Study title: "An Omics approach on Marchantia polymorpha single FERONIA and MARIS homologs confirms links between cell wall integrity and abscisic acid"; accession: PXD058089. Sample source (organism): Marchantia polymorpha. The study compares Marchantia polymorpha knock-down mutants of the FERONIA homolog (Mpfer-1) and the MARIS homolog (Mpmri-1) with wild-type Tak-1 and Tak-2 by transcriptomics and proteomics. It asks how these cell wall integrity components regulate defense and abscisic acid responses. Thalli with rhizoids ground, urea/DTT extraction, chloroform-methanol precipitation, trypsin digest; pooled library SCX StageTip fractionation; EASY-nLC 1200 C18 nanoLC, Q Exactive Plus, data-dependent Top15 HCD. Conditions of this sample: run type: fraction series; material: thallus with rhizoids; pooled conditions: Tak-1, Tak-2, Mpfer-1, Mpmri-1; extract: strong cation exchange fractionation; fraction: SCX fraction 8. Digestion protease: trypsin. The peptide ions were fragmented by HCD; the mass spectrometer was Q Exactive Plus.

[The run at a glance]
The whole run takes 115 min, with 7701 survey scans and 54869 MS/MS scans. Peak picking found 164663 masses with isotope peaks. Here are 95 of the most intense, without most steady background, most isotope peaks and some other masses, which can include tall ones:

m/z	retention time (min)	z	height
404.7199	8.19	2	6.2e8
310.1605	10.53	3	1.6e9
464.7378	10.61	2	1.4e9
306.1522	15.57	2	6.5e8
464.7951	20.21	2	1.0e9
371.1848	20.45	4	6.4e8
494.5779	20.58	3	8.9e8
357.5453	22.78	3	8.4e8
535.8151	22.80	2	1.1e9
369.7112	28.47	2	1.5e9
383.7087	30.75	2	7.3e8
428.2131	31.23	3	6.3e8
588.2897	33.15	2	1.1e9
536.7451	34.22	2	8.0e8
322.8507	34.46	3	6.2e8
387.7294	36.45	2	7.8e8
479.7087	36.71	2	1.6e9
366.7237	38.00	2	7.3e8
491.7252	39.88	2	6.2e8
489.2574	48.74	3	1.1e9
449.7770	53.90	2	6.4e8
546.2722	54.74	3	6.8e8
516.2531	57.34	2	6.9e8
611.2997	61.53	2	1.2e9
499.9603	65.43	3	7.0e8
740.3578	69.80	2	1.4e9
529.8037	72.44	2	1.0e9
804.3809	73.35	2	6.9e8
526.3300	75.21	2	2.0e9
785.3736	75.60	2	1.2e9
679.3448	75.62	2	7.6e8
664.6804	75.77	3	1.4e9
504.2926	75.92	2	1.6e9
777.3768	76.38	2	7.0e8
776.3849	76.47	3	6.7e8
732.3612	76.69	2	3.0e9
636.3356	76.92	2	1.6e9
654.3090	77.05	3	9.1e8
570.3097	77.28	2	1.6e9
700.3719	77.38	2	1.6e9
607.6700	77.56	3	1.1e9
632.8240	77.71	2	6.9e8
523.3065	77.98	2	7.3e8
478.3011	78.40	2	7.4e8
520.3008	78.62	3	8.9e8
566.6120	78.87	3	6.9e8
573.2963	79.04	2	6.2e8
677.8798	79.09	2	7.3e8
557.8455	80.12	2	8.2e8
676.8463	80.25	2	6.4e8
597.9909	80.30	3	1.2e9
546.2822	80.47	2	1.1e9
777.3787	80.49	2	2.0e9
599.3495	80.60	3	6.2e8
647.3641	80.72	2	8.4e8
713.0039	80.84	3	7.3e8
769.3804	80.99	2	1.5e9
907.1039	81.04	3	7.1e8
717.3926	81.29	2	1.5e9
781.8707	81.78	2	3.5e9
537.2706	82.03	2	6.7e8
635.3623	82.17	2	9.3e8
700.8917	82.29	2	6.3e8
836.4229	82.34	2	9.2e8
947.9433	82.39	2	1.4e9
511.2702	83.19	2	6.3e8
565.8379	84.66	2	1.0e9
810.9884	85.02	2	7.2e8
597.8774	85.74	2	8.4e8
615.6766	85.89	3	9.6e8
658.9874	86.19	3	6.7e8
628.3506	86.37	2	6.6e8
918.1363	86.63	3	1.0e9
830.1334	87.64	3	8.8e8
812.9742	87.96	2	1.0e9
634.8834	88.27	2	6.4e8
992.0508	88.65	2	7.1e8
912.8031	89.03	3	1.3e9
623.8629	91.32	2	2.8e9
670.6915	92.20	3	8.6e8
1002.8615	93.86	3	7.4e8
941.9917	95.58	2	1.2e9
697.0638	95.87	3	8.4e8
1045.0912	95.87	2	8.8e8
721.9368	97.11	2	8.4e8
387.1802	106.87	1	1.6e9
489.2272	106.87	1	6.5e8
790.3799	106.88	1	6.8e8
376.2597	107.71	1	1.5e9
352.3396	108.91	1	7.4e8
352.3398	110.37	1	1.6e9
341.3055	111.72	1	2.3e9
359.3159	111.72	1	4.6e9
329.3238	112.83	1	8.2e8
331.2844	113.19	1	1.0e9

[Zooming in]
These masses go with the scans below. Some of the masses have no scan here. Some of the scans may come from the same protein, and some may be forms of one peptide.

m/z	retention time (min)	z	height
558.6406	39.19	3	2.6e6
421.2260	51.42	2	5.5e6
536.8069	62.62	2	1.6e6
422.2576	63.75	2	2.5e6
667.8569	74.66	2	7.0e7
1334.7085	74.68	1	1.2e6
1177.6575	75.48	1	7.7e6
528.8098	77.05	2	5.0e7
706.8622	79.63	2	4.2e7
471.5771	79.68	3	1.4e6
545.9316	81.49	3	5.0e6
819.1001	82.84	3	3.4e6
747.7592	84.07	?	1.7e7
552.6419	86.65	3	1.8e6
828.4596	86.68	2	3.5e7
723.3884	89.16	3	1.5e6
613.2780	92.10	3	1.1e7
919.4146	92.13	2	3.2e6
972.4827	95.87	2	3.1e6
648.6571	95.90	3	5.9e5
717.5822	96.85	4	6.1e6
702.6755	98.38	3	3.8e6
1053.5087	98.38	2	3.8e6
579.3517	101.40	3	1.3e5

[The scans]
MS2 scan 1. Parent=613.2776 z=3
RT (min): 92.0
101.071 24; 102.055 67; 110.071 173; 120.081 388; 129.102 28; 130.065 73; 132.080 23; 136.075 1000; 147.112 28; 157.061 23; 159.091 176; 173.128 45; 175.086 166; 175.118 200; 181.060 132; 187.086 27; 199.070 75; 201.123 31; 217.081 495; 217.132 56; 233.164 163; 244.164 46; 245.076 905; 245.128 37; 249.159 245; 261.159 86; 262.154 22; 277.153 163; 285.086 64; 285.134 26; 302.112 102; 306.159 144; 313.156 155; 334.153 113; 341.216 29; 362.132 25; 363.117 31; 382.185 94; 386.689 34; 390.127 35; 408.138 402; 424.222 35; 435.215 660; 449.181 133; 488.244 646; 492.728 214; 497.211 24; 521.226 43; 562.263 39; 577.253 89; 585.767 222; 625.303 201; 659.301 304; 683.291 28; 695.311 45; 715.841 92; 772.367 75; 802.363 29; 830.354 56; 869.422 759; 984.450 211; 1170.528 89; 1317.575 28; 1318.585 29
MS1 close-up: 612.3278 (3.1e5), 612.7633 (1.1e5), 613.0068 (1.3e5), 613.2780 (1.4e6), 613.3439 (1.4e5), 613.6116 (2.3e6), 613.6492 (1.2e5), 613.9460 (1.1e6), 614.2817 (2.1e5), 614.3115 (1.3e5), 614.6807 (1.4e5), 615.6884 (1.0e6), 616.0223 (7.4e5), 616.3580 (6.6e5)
Sequence: DEYLFWDPFHPTDR, probability 99%
Protein: Uncharacterized protein (MARPO_0108s0018, A0A2R6WCU2)
Assigned peaks: 102.055: immonium E | 110.071: immonium H | 120.081: immonium F | 136.075: immonium Y | 159.091: immonium W | 175.118: y1 | 217.081: a2 | 217.132: internal PF-CO | 233.164: internal LF-CO | 245.076: b2 | 245.128: internal PF | 249.159: internal YL-CO | 261.159: internal LF | 277.153: internal YL | 285.134: internal FH | 302.112: internal WD | 306.159: internal FW-CO | 313.156: y5^2 | 334.153: internal FW | 382.185: internal PFH | 386.689: y6^2 | 390.127: b3-H2O | 408.138: b3 | 424.222: internal YLF | 435.215: y7^2 | 449.181: internal FWD | 488.244: y4 | 492.728: y8^2 | 497.211: internal DPFH | 521.226: b4 | 562.263: internal LFWD | 577.253: y9-NH3^2 | 585.767: y9^2 | 625.303: y5 | 659.301: y10^2 | 695.311: internal PFHPTD | 715.841: y11^2 | 772.367: y6 | 869.422: y7 | 984.450: y8 | 1170.528: y9

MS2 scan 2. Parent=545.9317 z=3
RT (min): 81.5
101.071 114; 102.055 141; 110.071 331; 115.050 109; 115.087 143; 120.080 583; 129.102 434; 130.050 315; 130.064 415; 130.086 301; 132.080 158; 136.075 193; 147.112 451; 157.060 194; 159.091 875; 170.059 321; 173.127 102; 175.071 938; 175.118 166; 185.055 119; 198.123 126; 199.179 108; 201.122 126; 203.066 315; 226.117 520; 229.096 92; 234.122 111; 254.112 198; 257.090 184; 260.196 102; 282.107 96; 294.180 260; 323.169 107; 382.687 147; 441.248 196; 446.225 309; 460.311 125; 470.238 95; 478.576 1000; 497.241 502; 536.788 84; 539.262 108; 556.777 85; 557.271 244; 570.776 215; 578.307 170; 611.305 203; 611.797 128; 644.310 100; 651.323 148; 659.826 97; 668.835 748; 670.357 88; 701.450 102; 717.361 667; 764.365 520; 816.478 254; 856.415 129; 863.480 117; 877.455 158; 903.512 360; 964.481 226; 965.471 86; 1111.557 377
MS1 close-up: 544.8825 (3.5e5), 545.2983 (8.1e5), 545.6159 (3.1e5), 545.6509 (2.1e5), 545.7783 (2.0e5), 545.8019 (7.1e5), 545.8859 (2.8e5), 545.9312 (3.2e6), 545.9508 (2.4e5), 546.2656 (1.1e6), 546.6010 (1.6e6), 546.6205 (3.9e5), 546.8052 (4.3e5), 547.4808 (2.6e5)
Sequence: DSPPQFSIGEHFFK, probability 99%
Protein: MHD domain-containing protein (Mp_7g15640, A0AAF6C016)
Assigned peaks: 101.071: immonium Q | 102.055: immonium E | 110.071: immonium H | 120.080: immonium F | 129.102: y1-H2O | 130.086: y1-NH3 | 147.112: y1 | 173.127: internal SI-CO | 175.071: a2 | 185.055: b2-H2O | 198.123: internal PQ-CO | 201.122: internal SI | 203.066: b2 | 226.117: internal PQ | 282.107: b3-H2O | 294.180: y2 | 323.169: internal PPQ | 382.687: y6^2 | 441.248: y3 | 446.225: y11^3 | 470.238: internal PPQF | 478.576: y12^3 | 557.271: internal PPQFS | 578.307: y4 | 611.305: y10-H2O^2 | 611.797: y10-NH3^2 | 659.826: y11-H2O^2 | 668.835: y11^2 | 670.357: internal PPQFSI | 717.361: y12^2 | 764.365: y6 | 877.455: y7 | 964.481: y8 | 1111.557: y9
Likely co-fragmented peptide: WSDLQSLLK [z=2] - 260.196: y2 | 460.311: y4 | 701.450: y6 | 816.478: y7 | 903.512: y8

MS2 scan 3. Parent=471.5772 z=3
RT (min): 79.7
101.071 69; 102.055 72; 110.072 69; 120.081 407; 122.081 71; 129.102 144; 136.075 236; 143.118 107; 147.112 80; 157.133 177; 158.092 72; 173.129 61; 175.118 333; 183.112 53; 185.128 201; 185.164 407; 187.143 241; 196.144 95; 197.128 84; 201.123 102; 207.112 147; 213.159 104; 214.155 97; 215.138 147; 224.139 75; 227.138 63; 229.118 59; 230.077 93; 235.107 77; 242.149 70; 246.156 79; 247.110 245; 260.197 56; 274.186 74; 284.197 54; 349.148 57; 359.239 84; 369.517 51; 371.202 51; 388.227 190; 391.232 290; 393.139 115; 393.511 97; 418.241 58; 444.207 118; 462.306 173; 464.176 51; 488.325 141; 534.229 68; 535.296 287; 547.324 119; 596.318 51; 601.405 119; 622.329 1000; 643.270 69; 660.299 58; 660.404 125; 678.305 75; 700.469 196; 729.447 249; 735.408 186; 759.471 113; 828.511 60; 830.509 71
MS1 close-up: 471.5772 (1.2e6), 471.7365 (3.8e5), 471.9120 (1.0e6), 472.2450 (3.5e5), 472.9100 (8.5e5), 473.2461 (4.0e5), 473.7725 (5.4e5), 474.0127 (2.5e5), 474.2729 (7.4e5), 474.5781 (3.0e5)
Sequence: TLNDYAISFNVR, probability 99%
Protein: Uncharacterized protein (MARPO_0108s0018, A0A2R6WCU2)
Assigned peaks: 120.081: immonium F | 136.075: immonium Y | 158.092: y1-NH3 | 173.129: internal IS-CO | 175.118: y1 | 183.112: internal IS-H2O | 187.143: a2 | 197.128: b2-H2O | 201.123: internal IS | 207.112: internal YA-CO | 215.138: b2 | 230.077: internal ND | 235.107: internal YA | 274.186: y2 | 349.148: internal SFN | 371.202: y3-NH3 | 388.227: y3 | 393.139: internal NDY | 444.207: b4 | 464.176: internal NDYA | 535.296: y4 | 622.329: y5 | 660.299: b6-H2O | 678.305: b6 | 735.408: y6
Likely co-fragmented peptide: LAVIGVPFK [z=2] - 147.112: y1 | 185.128: b2 | 284.197: b3 | 391.232: y3 | 547.324: y5 | 660.404: y6 | 759.471: y7 | 830.509: y8

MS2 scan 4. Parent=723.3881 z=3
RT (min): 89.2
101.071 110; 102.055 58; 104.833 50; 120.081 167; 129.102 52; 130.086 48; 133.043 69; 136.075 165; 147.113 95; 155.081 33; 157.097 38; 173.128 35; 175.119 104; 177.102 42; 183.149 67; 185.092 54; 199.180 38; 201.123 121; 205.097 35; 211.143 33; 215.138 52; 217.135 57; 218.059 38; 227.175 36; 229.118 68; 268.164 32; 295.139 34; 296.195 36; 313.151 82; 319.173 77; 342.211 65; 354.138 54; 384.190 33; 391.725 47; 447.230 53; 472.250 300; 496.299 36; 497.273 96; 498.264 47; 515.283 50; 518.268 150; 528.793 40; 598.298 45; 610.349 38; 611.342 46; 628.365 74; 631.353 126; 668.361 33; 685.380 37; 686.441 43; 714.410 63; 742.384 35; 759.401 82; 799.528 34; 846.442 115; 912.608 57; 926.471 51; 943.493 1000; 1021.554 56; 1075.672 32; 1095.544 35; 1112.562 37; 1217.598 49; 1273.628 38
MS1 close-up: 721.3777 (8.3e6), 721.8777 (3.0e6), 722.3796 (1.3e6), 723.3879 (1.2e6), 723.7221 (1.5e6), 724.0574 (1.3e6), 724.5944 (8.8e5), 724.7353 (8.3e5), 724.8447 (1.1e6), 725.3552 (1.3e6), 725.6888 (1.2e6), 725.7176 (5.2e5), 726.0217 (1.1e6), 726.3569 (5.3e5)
Sequence: ISISNIGPLGC(cam)IPSQLAQGSR, probability 99%
Protein: Uncharacterized protein (MARPO_0108s0018, A0A2R6WCU2)
Assigned peaks: 101.071: immonium Q | 133.043: immonium C(cam) | 155.081: internal GP | 157.097: internal PS-CO | 173.128: a2 | 175.119: y1 | 183.149: internal PL-CO | 185.092: internal PS | 201.123: b2 | 211.143: internal PL | 218.059: internal GC(cam) | 268.164: internal IGP | 295.139: internal PSQ-H2O | 296.195: b3-H2O | 313.151: internal PSQ | 319.173: y3 | 447.230: y4 | 472.250: y9^2 | 497.273: b5-H2O | 515.283: b5 | 518.268: y5 | 528.793: y10^2 | 610.349: b6-H2O | 611.342: b6-NH3 | 628.365: b6 | 631.353: y6 | 668.361: b7-NH3 | 685.380: b7 | 742.384: y14^2 | 759.401: y7 | 846.442: y8 | 926.471: y9-NH3 | 943.493: y9 | 1095.544: b11-NH3 | 1273.628: y12

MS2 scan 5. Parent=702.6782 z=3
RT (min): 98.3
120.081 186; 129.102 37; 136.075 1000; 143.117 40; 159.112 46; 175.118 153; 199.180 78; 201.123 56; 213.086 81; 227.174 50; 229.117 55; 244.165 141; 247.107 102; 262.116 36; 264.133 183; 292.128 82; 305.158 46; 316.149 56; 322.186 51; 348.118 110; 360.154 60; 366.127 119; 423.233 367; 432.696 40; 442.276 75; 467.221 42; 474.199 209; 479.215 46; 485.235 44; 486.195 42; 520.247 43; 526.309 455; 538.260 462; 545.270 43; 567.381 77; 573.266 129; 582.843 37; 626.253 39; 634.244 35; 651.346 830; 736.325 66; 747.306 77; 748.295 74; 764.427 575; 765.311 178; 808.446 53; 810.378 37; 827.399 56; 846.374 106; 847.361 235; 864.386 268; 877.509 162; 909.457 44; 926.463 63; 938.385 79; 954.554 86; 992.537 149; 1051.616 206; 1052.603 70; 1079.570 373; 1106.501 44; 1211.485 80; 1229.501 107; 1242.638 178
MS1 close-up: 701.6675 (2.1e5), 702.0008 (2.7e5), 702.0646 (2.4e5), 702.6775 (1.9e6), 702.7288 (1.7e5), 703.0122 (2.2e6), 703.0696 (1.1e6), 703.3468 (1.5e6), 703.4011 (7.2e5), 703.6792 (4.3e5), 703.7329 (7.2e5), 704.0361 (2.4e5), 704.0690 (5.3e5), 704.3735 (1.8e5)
Sequence: QYPDFNVYSDLLIDTFR, probability 99%
Protein: Uncharacterized protein (MARPO_0108s0018, A0A2R6WCU2)
Assigned peaks: 120.081: immonium F | 136.075: immonium Y | 175.118: y1 | 199.180: internal LL-CO | 201.123: internal DL-CO | 213.086: internal PD | 227.174: internal LL | 229.117: internal DL | 262.116: internal FN | 264.133: a2 | 292.128: b2 | 305.158: y2-NH3 | 316.149: internal SDL | 322.186: y2 | 348.118: internal YSD-H2O | 360.154: internal PDF | 366.127: internal YSD | 423.233: y3 | 474.199: internal PDFN | 479.215: internal YSDL | 486.195: b4-H2O | 520.247: y4-H2O | 538.260: y4 | 573.266: internal PDFNV | 634.244: b5-NH3 | 651.346: y5 | 736.325: internal PDFNVY | 747.306: b6-H2O | 748.295: b6-NH3 | 764.427: y6 | 765.311: b6 | 846.374: b7-H2O | 847.361: b7-NH3 | 864.386: b7 | 877.509: y7 | 992.537: y8 | 1079.570: y9 | 1211.485: b10-H2O | 1229.501: b10 | 1242.638: y10

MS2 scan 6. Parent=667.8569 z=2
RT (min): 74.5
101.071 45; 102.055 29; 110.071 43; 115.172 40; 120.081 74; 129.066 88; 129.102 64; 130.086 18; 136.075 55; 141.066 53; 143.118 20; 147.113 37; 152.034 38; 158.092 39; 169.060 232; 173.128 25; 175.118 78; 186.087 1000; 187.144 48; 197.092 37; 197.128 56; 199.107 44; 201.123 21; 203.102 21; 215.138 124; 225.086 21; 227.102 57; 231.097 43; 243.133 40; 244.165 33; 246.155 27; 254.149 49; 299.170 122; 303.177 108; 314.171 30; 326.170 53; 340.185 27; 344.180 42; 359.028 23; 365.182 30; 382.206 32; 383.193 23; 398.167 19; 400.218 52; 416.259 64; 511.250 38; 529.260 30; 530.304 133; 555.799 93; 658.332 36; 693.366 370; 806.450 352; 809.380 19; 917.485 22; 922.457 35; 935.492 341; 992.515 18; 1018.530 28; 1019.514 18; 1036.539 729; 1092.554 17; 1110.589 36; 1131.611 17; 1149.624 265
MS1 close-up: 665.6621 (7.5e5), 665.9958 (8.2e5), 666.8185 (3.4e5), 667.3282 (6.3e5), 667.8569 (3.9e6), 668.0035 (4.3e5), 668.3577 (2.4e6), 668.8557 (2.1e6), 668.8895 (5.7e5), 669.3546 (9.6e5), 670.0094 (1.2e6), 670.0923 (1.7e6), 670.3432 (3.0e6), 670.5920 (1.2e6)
Sequence: GQITELYNLGAR, probability 99%
Protein: Uncharacterized protein (MARPO_0108s0018, A0A2R6WCU2)
Assigned peaks: 101.071: immonium Q | 102.055: immonium E | 129.066: internal GA | 136.075: immonium Y | 158.092: a2 | 169.060: b2-NH3 | 175.118: y1 | 186.087: b2 | 187.144: internal IT-CO | 197.128: internal IT-H2O | 203.102: internal TE-CO | 215.138: internal IT | 231.097: internal TE | 243.133: internal EL | 246.155: y2 | 299.170: b3 | 303.177: y3 | 326.170: internal ITE-H2O | 344.180: internal ITE | 382.206: b4-H2O | 383.193: b4-NH3 | 400.218: b4 | 416.259: y4 | 511.250: b5-H2O | 529.260: b5 | 530.304: y5 | 693.366: y6 | 806.450: y7 | 917.485: y8-H2O | 935.492: y8 | 1018.530: y9-H2O | 1019.514: y9-NH3 | 1036.539: y9 | 1131.611: y10-H2O | 1149.624: y10

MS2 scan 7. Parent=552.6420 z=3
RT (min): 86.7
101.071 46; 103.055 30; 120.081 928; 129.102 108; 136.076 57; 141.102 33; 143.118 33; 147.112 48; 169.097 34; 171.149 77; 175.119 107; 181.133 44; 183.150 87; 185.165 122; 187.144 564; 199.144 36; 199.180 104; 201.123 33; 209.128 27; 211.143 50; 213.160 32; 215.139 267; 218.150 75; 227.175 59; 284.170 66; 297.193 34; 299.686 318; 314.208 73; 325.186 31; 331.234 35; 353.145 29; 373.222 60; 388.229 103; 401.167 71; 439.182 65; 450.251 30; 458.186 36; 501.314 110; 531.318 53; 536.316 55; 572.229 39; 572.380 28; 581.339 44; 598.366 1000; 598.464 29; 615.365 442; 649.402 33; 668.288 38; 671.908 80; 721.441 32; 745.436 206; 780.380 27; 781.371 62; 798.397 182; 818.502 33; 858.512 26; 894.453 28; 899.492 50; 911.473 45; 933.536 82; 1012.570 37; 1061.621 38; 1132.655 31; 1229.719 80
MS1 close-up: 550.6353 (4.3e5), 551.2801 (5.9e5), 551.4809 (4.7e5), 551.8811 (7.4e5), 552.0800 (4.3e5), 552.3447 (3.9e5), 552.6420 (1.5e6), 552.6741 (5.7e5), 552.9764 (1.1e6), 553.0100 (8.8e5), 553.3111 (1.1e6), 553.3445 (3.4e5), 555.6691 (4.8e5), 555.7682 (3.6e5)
Sequence: LLNGPTSDIFPINVR, probability 99%
Protein: Uncharacterized protein (MARPO_0108s0018, A0A2R6WCU2)
Assigned peaks: 120.081: immonium F | 175.119: y1 | 183.150: internal PI-CO | 199.180: a2 | 211.143: internal PI | 227.175: b2 | 299.686: y5^2 | 325.186: internal PIN | 373.222: y6^2 | 388.229: y3 | 401.167: internal PTSD | 501.314: y4 | 581.339: y5-NH3 | 598.366: y5 | 745.436: y6 | 780.380: b8-H2O | 781.371: b8-NH3 | 798.397: b8 | 858.512: y7 | 894.453: b9-NH3 | 911.473: b9

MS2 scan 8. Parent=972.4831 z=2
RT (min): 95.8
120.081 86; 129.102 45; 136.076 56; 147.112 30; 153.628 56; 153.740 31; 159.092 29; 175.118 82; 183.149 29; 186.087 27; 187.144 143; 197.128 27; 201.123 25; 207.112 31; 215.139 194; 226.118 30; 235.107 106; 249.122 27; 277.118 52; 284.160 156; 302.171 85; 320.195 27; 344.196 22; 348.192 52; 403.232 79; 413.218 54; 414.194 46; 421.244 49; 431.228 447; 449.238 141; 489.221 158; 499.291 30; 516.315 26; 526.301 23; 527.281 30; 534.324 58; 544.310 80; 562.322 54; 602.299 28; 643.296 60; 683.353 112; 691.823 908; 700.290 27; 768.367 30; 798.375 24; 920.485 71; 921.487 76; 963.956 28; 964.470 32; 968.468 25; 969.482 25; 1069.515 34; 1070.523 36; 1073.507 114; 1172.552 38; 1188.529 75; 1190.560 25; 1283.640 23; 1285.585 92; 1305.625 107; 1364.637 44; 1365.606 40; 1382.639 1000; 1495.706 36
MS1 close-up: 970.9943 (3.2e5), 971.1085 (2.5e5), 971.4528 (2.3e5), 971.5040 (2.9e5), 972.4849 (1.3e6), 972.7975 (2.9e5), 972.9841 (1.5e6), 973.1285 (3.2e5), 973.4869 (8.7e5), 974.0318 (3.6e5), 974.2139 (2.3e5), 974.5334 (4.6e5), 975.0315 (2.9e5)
Sequence: TISFIPPDGAFDLMTYR, probability 99%
Protein: MHD domain-containing protein (AXG93_4368s1540, A0A176VY07)
Assigned peaks: 120.081: immonium F | 136.076: immonium Y | 175.118: y1 | 187.144: a2 | 197.128: b2-H2O | 201.123: internal IS | 207.112: internal SF-CO | 215.139: b2 | 235.107: internal SF | 284.160: b3-H2O | 302.171: b3 | 348.192: internal ISF | 421.244: a4 | 431.228: b4-H2O | 449.238: b4 | 534.324: a5 | 544.310: b5-H2O | 562.322: b5 | 643.296: y11^2 | 683.353: y5 | 691.823: y12^2 | 798.375: y6 | 1073.507: y9 | 1188.529: y10 | 1285.585: y11 | 1364.637: y12-H2O | 1365.606: y12-NH3 | 1382.639: y12

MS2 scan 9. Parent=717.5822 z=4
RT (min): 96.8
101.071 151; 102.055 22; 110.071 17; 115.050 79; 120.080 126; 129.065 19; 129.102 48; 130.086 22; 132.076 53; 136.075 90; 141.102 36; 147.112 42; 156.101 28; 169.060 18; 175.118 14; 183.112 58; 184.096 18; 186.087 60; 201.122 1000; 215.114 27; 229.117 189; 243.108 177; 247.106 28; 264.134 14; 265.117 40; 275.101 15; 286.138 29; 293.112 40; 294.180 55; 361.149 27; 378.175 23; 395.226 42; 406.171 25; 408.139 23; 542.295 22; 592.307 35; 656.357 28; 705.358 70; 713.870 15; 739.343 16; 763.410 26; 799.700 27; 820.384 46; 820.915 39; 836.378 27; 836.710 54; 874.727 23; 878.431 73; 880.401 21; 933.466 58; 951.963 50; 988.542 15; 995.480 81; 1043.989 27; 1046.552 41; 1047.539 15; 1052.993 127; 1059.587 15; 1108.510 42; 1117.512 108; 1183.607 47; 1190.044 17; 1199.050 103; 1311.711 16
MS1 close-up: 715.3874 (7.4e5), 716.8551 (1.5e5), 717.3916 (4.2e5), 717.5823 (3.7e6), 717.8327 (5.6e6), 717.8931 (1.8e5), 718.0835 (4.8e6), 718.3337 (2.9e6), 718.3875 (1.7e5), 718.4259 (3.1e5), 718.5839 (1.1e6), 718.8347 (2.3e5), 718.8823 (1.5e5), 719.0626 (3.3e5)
Sequence: QQSSSIGQGLGQM(ox)EEDEDVKSWGLDK, probability 35%
Assigned peaks: 101.071: a1 | 102.055: immonium E | 129.102: y1-H2O | 130.086: y1-NH3 | 147.112: y1 | 705.358: y6 | 1047.539: y9

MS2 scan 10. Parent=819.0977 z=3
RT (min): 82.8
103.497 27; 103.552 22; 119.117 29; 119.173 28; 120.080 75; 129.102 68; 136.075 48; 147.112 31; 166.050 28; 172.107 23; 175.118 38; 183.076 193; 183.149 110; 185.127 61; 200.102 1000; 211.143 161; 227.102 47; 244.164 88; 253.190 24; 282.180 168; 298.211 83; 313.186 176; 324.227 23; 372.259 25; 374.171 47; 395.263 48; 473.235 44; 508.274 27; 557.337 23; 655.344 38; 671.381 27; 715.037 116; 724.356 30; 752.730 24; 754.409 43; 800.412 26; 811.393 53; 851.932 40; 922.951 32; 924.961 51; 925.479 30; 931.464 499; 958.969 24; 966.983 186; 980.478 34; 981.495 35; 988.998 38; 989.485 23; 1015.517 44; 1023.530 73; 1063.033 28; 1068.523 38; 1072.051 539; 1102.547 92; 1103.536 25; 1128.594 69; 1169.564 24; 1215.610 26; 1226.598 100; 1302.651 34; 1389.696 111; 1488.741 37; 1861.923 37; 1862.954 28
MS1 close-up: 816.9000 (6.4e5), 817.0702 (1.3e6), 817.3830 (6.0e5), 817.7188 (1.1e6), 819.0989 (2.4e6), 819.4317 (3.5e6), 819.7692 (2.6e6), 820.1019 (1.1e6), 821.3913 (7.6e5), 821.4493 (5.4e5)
Sequence: AQLPLAPEFVSSLSSQENGQKPK, probability 99%
Protein: MHD domain-containing protein (Mp_7g15640, A0AAF6C016)
Assigned peaks: 120.080: immonium F | 129.102: y1-H2O | 147.112: y1 | 172.107: a2 | 183.076: b2-NH3 | 183.149: internal LP-CO | 200.102: b2 | 211.143: internal LP | 227.102: internal PE | 244.164: y2 | 282.180: internal PLA | 313.186: b3 | 324.227: internal LPL | 372.259: y3 | 374.171: internal PEF | 395.263: internal LPLA | 473.235: internal PEFV | 508.274: internal PLAPE | 557.337: y5 | 655.344: internal PLAPEF | 671.381: y6 | 715.037: y20^3 | 752.730: y21^3 | 922.951: y17-NH3^2 | 931.464: y17^2 | 966.983: y18^2 | 1015.517: y9 | 1023.530: y19^2 | 1072.051: y20^2 | 1102.547: y10 | 1128.594: y21^2 | 1302.651: y12 | 1389.696: y13 | 1861.923: y17
Likely co-fragmented peptide: IALLGTSGLSGSYIER [z=2] - 175.118: y1 | 185.127: b2 | 298.211: b3 | 724.356: y6 | 811.393: y7 | 981.495: y9 | 1068.523: y10 | 1226.598: y12

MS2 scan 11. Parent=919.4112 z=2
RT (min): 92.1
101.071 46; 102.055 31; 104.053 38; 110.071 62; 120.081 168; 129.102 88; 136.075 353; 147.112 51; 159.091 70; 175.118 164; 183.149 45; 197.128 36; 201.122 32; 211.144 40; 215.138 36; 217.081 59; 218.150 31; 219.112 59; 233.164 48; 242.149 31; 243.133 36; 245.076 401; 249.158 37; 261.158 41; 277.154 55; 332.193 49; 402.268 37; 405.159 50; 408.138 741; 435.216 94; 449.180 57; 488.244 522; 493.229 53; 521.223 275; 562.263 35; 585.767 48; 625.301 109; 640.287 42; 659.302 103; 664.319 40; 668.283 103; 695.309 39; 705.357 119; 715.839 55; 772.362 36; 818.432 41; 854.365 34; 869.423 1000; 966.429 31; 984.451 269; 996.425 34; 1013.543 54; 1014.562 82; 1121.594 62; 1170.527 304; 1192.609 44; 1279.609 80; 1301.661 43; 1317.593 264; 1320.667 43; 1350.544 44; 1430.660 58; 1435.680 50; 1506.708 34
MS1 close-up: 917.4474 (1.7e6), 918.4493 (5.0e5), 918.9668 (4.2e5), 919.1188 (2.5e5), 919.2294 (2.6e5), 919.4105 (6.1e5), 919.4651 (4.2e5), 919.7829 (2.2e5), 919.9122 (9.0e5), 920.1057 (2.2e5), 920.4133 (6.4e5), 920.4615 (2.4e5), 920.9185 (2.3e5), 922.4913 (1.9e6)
The same neutral mass as scan 1, in a different charge state and at about the same time. The peaks in common include scan 1's y5, y7, y7^2, y8, y9, y9^2, y10^2 and y11^2.
Sequence: DEYLFWDPFHPTDR, probability 99%
Protein: Uncharacterized protein (MARPO_0108s0018, A0A2R6WCU2)
Assigned peaks: 102.055: immonium E | 110.071: immonium H | 120.081: immonium F | 136.075: immonium Y | 159.091: immonium W | 175.118: y1 | 217.081: a2 | 233.164: internal LF-CO | 245.076: b2 | 249.158: internal YL-CO | 261.158: internal LF | 277.154: internal YL | 408.138: b3 | 435.216: y7^2 | 449.180: internal FWD | 488.244: y4 | 493.229: a4 | 521.223: b4 | 562.263: internal LFWD | 585.767: y9^2 | 625.301: y5 | 659.302: y10^2 | 668.283: b5 | 695.309: internal PFHPTD | 715.839: y11^2 | 854.365: b6 | 869.423: y7 | 966.429: y8-H2O | 984.451: y8 | 1170.527: y9 | 1317.593: y10
Likely co-fragmented peptide: WAM(ox)LGAAGFVLPEAFNK [z=2] - 147.112: y1 | 405.159: b3 | 705.357: y6 | 818.432: y7 | 1121.594: y10

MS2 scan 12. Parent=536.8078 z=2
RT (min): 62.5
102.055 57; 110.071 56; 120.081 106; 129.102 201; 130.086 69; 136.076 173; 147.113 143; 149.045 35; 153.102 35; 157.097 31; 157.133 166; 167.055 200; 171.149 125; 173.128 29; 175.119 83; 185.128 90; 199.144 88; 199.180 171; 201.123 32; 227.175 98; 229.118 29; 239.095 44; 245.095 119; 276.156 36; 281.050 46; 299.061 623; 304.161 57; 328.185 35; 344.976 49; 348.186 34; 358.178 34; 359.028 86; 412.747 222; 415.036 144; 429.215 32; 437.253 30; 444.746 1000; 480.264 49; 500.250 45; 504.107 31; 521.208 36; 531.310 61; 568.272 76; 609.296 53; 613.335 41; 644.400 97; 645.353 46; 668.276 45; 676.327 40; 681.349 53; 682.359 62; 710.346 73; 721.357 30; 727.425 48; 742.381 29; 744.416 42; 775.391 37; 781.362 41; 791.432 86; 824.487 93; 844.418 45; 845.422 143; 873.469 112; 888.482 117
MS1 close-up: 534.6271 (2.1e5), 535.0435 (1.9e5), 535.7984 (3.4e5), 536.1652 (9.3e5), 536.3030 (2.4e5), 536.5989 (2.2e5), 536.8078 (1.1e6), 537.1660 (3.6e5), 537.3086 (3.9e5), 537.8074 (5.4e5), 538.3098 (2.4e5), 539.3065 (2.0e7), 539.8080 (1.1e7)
Sequence: LAPM(ox)IAALEK, probability 99%
Protein: Uncharacterized protein (MARPO_0108s0018, A0A2R6WCU2)
Assigned peaks: 102.055: immonium E | 129.102: y1-H2O | 130.086: y1-NH3 | 147.113: y1 | 157.133: a2 | 185.128: b2 | 276.156: y2 | 358.178: internal PM(ox)I | 412.747: y8-CH4SO^2 | 429.215: b4 | 444.746: y8^2 | 480.264: y9^2 | 500.250: internal PM(ox)IAA | 531.310: y5 | 613.335: b6 | 644.400: y6 | 791.432: y7 | 824.487: y8-CH4SO | 888.482: y8

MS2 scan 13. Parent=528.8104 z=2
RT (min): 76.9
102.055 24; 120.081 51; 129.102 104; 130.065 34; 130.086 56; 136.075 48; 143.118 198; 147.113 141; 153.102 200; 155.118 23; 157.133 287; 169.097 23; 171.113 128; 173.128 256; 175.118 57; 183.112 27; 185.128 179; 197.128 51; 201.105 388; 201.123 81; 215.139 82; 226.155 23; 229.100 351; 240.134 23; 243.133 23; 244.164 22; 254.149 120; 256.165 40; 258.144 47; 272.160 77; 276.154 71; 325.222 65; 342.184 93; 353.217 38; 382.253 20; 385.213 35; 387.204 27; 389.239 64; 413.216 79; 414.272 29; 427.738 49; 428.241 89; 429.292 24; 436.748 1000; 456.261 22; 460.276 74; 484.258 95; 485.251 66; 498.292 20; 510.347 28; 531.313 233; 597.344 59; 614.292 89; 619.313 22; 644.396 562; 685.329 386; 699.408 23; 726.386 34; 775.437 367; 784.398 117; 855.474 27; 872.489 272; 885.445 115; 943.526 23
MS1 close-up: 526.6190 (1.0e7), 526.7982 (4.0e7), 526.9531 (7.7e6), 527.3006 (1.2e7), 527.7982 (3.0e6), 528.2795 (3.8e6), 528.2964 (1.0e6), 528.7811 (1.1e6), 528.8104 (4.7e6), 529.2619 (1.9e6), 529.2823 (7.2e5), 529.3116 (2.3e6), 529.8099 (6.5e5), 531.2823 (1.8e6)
Against scan 12, the neutral mass is about 15.99 Da lighter. Shared peaks include that scan's b2, y1, y2, y5 and y6. Shifted by that mass, divided by the ion's charge: that scan's b4 to 413.216, b6 to 597.344, y7 to 775.437, y8 to 872.489, y8^2 to 436.748.
Sequence: LAPMIAALEK, probability 99%
Protein: Uncharacterized protein (MARPO_0108s0018, A0A2R6WCU2)
Assigned peaks: 102.055: immonium E | 129.102: y1-H2O | 130.086: y1-NH3 | 147.113: y1 | 157.133: a2 | 169.097: internal AP | 185.128: b2 | 201.105: internal PM-CO | 215.139: internal LE-CO | 229.100: internal PM | 243.133: internal LE | 256.165: internal IAA | 258.144: y2-H2O | 276.154: y2 | 342.184: internal PMI | 387.204: internal MIAA | 389.239: y3 | 413.216: b4 | 436.748: y8^2 | 460.276: y4 | 484.258: internal PMIAA | 531.313: y5 | 597.344: b6 | 644.396: y6 | 775.437: y7 | 872.489: y8 | 943.526: y9

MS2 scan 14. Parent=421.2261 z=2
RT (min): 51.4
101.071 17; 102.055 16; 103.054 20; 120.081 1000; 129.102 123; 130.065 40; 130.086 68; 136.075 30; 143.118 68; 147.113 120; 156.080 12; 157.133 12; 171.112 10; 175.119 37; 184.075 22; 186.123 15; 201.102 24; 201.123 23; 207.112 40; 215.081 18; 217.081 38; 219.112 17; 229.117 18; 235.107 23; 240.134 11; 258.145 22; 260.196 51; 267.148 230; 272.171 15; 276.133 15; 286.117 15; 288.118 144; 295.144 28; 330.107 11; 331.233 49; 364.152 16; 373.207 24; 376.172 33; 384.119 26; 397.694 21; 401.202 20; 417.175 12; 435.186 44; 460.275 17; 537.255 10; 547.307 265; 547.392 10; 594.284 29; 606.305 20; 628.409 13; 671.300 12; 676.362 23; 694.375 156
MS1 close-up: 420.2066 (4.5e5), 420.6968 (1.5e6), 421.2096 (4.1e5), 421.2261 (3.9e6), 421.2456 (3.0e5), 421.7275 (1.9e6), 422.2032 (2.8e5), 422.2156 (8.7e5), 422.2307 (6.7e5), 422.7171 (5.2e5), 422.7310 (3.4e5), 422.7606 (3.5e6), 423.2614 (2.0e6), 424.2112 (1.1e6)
Sequence: FFSEAIK, probability 99%
Protein: isoamylase (Mp_3g08480, A0AAF6AYP2)
Assigned peaks: 102.055: immonium E | 120.081: immonium F | 129.102: y1-H2O | 130.086: y1-NH3 | 147.113: y1 | 207.112: internal FS-CO | 217.081: internal SE | 235.107: internal FS | 260.196: y2 | 267.148: a2 | 288.118: internal SEA | 295.144: b2 | 331.233: y3 | 364.152: internal FSE | 401.202: internal SEAI | 435.186: internal FSEA | 460.275: y4 | 547.307: y5 | 676.362: y6-H2O | 694.375: y6

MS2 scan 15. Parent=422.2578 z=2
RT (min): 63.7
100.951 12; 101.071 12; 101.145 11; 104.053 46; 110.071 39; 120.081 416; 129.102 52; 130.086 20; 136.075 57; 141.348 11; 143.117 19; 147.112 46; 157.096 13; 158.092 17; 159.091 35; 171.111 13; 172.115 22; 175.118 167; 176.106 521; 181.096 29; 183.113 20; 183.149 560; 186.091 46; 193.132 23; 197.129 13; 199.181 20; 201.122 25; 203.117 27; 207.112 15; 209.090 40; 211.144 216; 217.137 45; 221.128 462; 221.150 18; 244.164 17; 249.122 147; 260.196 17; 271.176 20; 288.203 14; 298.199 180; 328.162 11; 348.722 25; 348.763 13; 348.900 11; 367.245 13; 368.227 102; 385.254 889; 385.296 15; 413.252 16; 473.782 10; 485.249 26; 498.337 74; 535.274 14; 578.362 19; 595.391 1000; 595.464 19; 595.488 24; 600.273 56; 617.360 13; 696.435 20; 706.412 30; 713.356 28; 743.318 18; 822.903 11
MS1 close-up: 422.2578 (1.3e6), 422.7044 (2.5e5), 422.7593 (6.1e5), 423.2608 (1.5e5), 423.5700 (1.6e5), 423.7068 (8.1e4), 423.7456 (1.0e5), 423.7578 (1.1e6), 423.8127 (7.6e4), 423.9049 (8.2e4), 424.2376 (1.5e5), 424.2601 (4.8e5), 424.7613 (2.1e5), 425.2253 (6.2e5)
Sequence: FTPIPLR, probability 99%
Protein: MHD domain-containing protein (Mp_7g15640, A0AAF6C016)
Assigned peaks: 120.081: immonium F | 158.092: y1-NH3 | 175.118: y1 | 183.149: internal PI-CO | 211.144: internal PI | 221.128: a2 | 249.122: b2 | 271.176: y2-NH3 | 288.203: y2 | 298.199: y5^2 | 328.162: b3-H2O | 348.722: y6^2 | 367.245: y3-H2O | 368.227: y3-NH3 | 385.254: y3 | 413.252: precursor-H2O^2 | 498.337: y4 | 578.362: y5-NH3 | 595.391: y5 | 696.435: y6

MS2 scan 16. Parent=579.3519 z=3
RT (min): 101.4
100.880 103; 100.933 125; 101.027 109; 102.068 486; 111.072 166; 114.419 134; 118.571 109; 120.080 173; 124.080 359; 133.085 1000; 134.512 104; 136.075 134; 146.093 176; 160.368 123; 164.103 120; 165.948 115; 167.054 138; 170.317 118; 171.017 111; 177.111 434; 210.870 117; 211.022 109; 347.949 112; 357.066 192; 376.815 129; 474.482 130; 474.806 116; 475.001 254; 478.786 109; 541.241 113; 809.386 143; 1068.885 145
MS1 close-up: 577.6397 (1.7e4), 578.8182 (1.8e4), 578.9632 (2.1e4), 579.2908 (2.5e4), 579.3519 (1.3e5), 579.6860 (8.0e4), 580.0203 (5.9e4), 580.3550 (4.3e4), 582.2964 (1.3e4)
Sequence: no reliable match

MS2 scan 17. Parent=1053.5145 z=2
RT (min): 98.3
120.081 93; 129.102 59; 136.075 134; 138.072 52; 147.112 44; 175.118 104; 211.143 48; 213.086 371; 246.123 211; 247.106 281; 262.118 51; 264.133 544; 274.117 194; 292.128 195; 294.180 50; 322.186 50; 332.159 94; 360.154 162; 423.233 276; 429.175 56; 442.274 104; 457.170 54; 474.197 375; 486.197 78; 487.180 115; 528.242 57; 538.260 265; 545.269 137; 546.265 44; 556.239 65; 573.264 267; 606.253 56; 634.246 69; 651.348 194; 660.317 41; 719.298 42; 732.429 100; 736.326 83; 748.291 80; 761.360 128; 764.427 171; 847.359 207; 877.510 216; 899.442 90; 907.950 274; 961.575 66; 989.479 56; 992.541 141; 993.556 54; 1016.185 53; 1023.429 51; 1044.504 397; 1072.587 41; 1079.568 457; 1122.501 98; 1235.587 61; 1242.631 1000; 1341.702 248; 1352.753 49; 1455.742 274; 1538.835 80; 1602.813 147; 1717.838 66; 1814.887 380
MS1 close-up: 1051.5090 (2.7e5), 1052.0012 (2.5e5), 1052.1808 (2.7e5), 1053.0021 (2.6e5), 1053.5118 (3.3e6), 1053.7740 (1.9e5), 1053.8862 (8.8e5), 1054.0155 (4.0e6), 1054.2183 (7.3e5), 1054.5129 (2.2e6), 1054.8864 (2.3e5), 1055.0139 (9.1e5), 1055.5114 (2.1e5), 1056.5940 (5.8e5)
Same neutral mass as scan 5, at another charge and at about the same time. Shared peaks include scan 5's y3, y4, y5, y6, y7, y8, y9 and y10.
Sequence: QYPDFNVYSDLLIDTFR, probability 99%
Protein: Uncharacterized protein (MARPO_0108s0018, A0A2R6WCU2)
Assigned peaks: 120.081: immonium F | 136.075: immonium Y | 175.118: y1 | 213.086: internal PD | 262.118: internal FN | 264.133: a2 | 274.117: b2-H2O | 292.128: b2 | 322.186: y2 | 360.154: internal PDF | 423.233: y3 | 474.197: internal PDFN | 486.197: b4-H2O | 487.180: b4-NH3 | 538.260: y4 | 573.264: internal PDFNV | 634.246: b5-NH3 | 651.348: y5 | 736.326: internal PDFNVY | 748.291: b6-NH3 | 764.427: y6 | 847.359: b7-NH3 | 877.510: y7 | 899.442: y15-NH3^2 | 907.950: y15^2 | 989.479: y16^2 | 992.541: y8 | 1044.504: precursor-H2O^2 | 1079.568: y9 | 1242.631: y10 | 1341.702: y11 | 1455.742: y12 | 1602.813: y13 | 1717.838: y14 | 1814.887: y15

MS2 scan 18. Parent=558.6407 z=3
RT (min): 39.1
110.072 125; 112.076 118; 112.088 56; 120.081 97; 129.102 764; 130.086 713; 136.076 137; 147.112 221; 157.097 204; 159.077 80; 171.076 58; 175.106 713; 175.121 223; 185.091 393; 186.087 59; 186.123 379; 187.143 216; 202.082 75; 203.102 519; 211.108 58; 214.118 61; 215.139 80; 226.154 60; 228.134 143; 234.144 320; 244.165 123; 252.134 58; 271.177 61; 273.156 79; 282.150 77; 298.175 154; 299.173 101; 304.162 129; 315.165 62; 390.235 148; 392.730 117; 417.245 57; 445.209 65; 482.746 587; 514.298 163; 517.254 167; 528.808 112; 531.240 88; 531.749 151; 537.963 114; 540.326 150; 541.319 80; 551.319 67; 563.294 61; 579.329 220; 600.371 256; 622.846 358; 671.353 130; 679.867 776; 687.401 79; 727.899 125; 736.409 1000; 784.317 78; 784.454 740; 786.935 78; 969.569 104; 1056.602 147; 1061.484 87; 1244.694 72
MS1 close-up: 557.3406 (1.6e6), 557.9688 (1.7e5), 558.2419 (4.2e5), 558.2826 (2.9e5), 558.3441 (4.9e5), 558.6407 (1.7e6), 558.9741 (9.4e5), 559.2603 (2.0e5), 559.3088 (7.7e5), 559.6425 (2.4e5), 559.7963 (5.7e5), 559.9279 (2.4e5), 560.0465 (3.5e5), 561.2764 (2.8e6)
Sequence: TTLNSTSGKPSPLGVSK, probability 99%
Protein: isoamylase (Mp_3g08480, A0AAF6AYP2)
Assigned peaks: 129.102: y1-H2O | 130.086: y1-NH3 | 147.112: y1 | 157.097: internal GV | 175.106: a2 | 185.091: b2-H2O | 186.123: internal GK | 187.143: internal TL-CO | 202.082: internal NS | 203.102: b2 | 215.139: internal TL | 226.154: internal KP | 228.134: internal LN | 234.144: y2 | 273.156: internal SGK | 298.175: b3-H2O | 315.165: internal LNS | 390.235: y4 | 392.730: y8^2 | 528.808: y11^2 | 551.319: internal PSPLGV | 579.329: y12^2 | 600.371: y6 | 622.846: y13^2 | 671.353: b14^2 | 679.867: y14^2 | 687.401: y7 | 727.899: y15-NH3^2 | 736.409: y15^2 | 784.454: y8 | 786.935: y16^2 | 969.569: y10 | 1056.602: y11

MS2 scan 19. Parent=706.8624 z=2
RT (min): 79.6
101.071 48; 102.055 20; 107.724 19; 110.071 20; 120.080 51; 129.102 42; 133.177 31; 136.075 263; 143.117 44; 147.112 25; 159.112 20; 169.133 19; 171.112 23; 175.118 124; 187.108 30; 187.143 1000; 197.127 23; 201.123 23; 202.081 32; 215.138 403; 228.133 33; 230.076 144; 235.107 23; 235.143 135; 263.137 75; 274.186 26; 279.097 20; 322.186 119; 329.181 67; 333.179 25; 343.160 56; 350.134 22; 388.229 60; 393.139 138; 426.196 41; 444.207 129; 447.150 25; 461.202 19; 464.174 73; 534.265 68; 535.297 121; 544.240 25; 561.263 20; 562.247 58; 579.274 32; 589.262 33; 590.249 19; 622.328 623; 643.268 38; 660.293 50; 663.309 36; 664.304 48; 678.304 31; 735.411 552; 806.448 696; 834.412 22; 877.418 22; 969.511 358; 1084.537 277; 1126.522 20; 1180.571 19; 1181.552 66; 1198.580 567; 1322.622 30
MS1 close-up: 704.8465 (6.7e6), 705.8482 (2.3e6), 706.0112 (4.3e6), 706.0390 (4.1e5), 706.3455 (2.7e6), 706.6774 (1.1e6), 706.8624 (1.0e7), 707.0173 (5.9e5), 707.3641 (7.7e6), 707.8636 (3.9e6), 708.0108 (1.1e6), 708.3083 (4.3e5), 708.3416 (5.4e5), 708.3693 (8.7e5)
The same neutral mass as scan 3, at another charge and at about the same time. The peaks in common include scan 3's b4, b6, y1, y2, y3, y4, y5 and y6.
Sequence: TLNDYAISFNVR, probability 99%
Protein: Uncharacterized protein (MARPO_0108s0018, A0A2R6WCU2)
Assigned peaks: 120.080: immonium F | 136.075: immonium Y | 175.118: y1 | 187.143: a2 | 197.127: b2-H2O | 201.123: internal IS | 202.081: internal ND-CO | 215.138: b2 | 228.133: internal LN | 230.076: internal ND | 235.107: internal YA | 274.186: y2 | 279.097: internal DY | 329.181: b3 | 343.160: internal LND | 350.134: internal DYA | 388.229: y3 | 393.139: internal NDY | 426.196: b4-H2O | 444.207: b4 | 464.174: internal NDYA | 535.297: y4 | 589.262: b5-H2O | 590.249: b5-NH3 | 622.328: y5 | 660.293: b6-H2O | 678.304: b6 | 735.411: y6 | 806.448: y7 | 969.511: y8 | 1084.537: y9 | 1180.571: y10-H2O | 1181.552: y10-NH3 | 1198.580: y10

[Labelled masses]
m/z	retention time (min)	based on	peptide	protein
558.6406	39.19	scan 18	TTLNSTSGKPSPLGVSK	isoamylase (A0AAF6AYP2)
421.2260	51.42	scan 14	FFSEAIK	isoamylase (A0AAF6AYP2)
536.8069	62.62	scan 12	LAPM(ox)IAALEK	Uncharacterized protein (A0A2R6WCU2)
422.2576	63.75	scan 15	FTPIPLR	MHD domain-containing protein (A0AAF6C016)
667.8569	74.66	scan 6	GQITELYNLGAR	Uncharacterized protein (A0A2R6WCU2)
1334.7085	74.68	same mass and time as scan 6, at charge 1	GQITELYNLGAR	Uncharacterized protein (A0A2R6WCU2)
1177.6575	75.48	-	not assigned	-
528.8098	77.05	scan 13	LAPMIAALEK	Uncharacterized protein (A0A2R6WCU2)
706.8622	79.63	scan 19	TLNDYAISFNVR	Uncharacterized protein (A0A2R6WCU2)
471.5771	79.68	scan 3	TLNDYAISFNVR	Uncharacterized protein (A0A2R6WCU2)
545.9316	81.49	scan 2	DSPPQFSIGEHFFK	MHD domain-containing protein (A0AAF6C016)
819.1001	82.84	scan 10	AQLPLAPEFVSSLSSQENGQKPK	MHD domain-containing protein (A0AAF6C016)
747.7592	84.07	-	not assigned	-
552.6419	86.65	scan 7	LLNGPTSDIFPINVR	Uncharacterized protein (A0A2R6WCU2)
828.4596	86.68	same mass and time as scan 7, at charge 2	LLNGPTSDIFPINVR	Uncharacterized protein (A0A2R6WCU2)
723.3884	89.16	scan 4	ISISNIGPLGC(cam)IPSQLAQGSR	Uncharacterized protein (A0A2R6WCU2)
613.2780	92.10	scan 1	DEYLFWDPFHPTDR	Uncharacterized protein (A0A2R6WCU2)
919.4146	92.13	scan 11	DEYLFWDPFHPTDR	Uncharacterized protein (A0A2R6WCU2)
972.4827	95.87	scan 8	TISFIPPDGAFDLMTYR	MHD domain-containing protein (A0A176VY07)
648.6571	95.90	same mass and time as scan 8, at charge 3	TISFIPPDGAFDLMTYR	MHD domain-containing protein (A0A176VY07)
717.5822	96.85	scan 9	QQSSSIGQGLGQM(ox)EEDEDVKSWGLDK (only a guess)	-
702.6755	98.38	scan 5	QYPDFNVYSDLLIDTFR	Uncharacterized protein (A0A2R6WCU2)
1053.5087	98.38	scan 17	QYPDFNVYSDLLIDTFR	Uncharacterized protein (A0A2R6WCU2)
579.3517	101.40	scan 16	not assigned	-

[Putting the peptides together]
- Scans 1, 3, 4, 5, 6, 7, 11, 12, 13, 17 and 19: 7 peptides of Uncharacterized protein (MARPO_0108s0018, A0A2R6WCU2). These scans cover residues 210-238, 240-260, 267-288, 346-359 and 368-382 of its 387 residues.
- Scans 2, 10 and 15: 3 peptides of MHD domain-containing protein (Mp_7g15640, A0AAF6C016). These scans cover residues 496-502, 579-601 and 629-642 of its 651 residues.
- Scans 14 and 18: 2 peptides of isoamylase (Mp_3g08480, A0AAF6AYP2). These scans cover residues 115-131 and 683-689 of its 802 residues.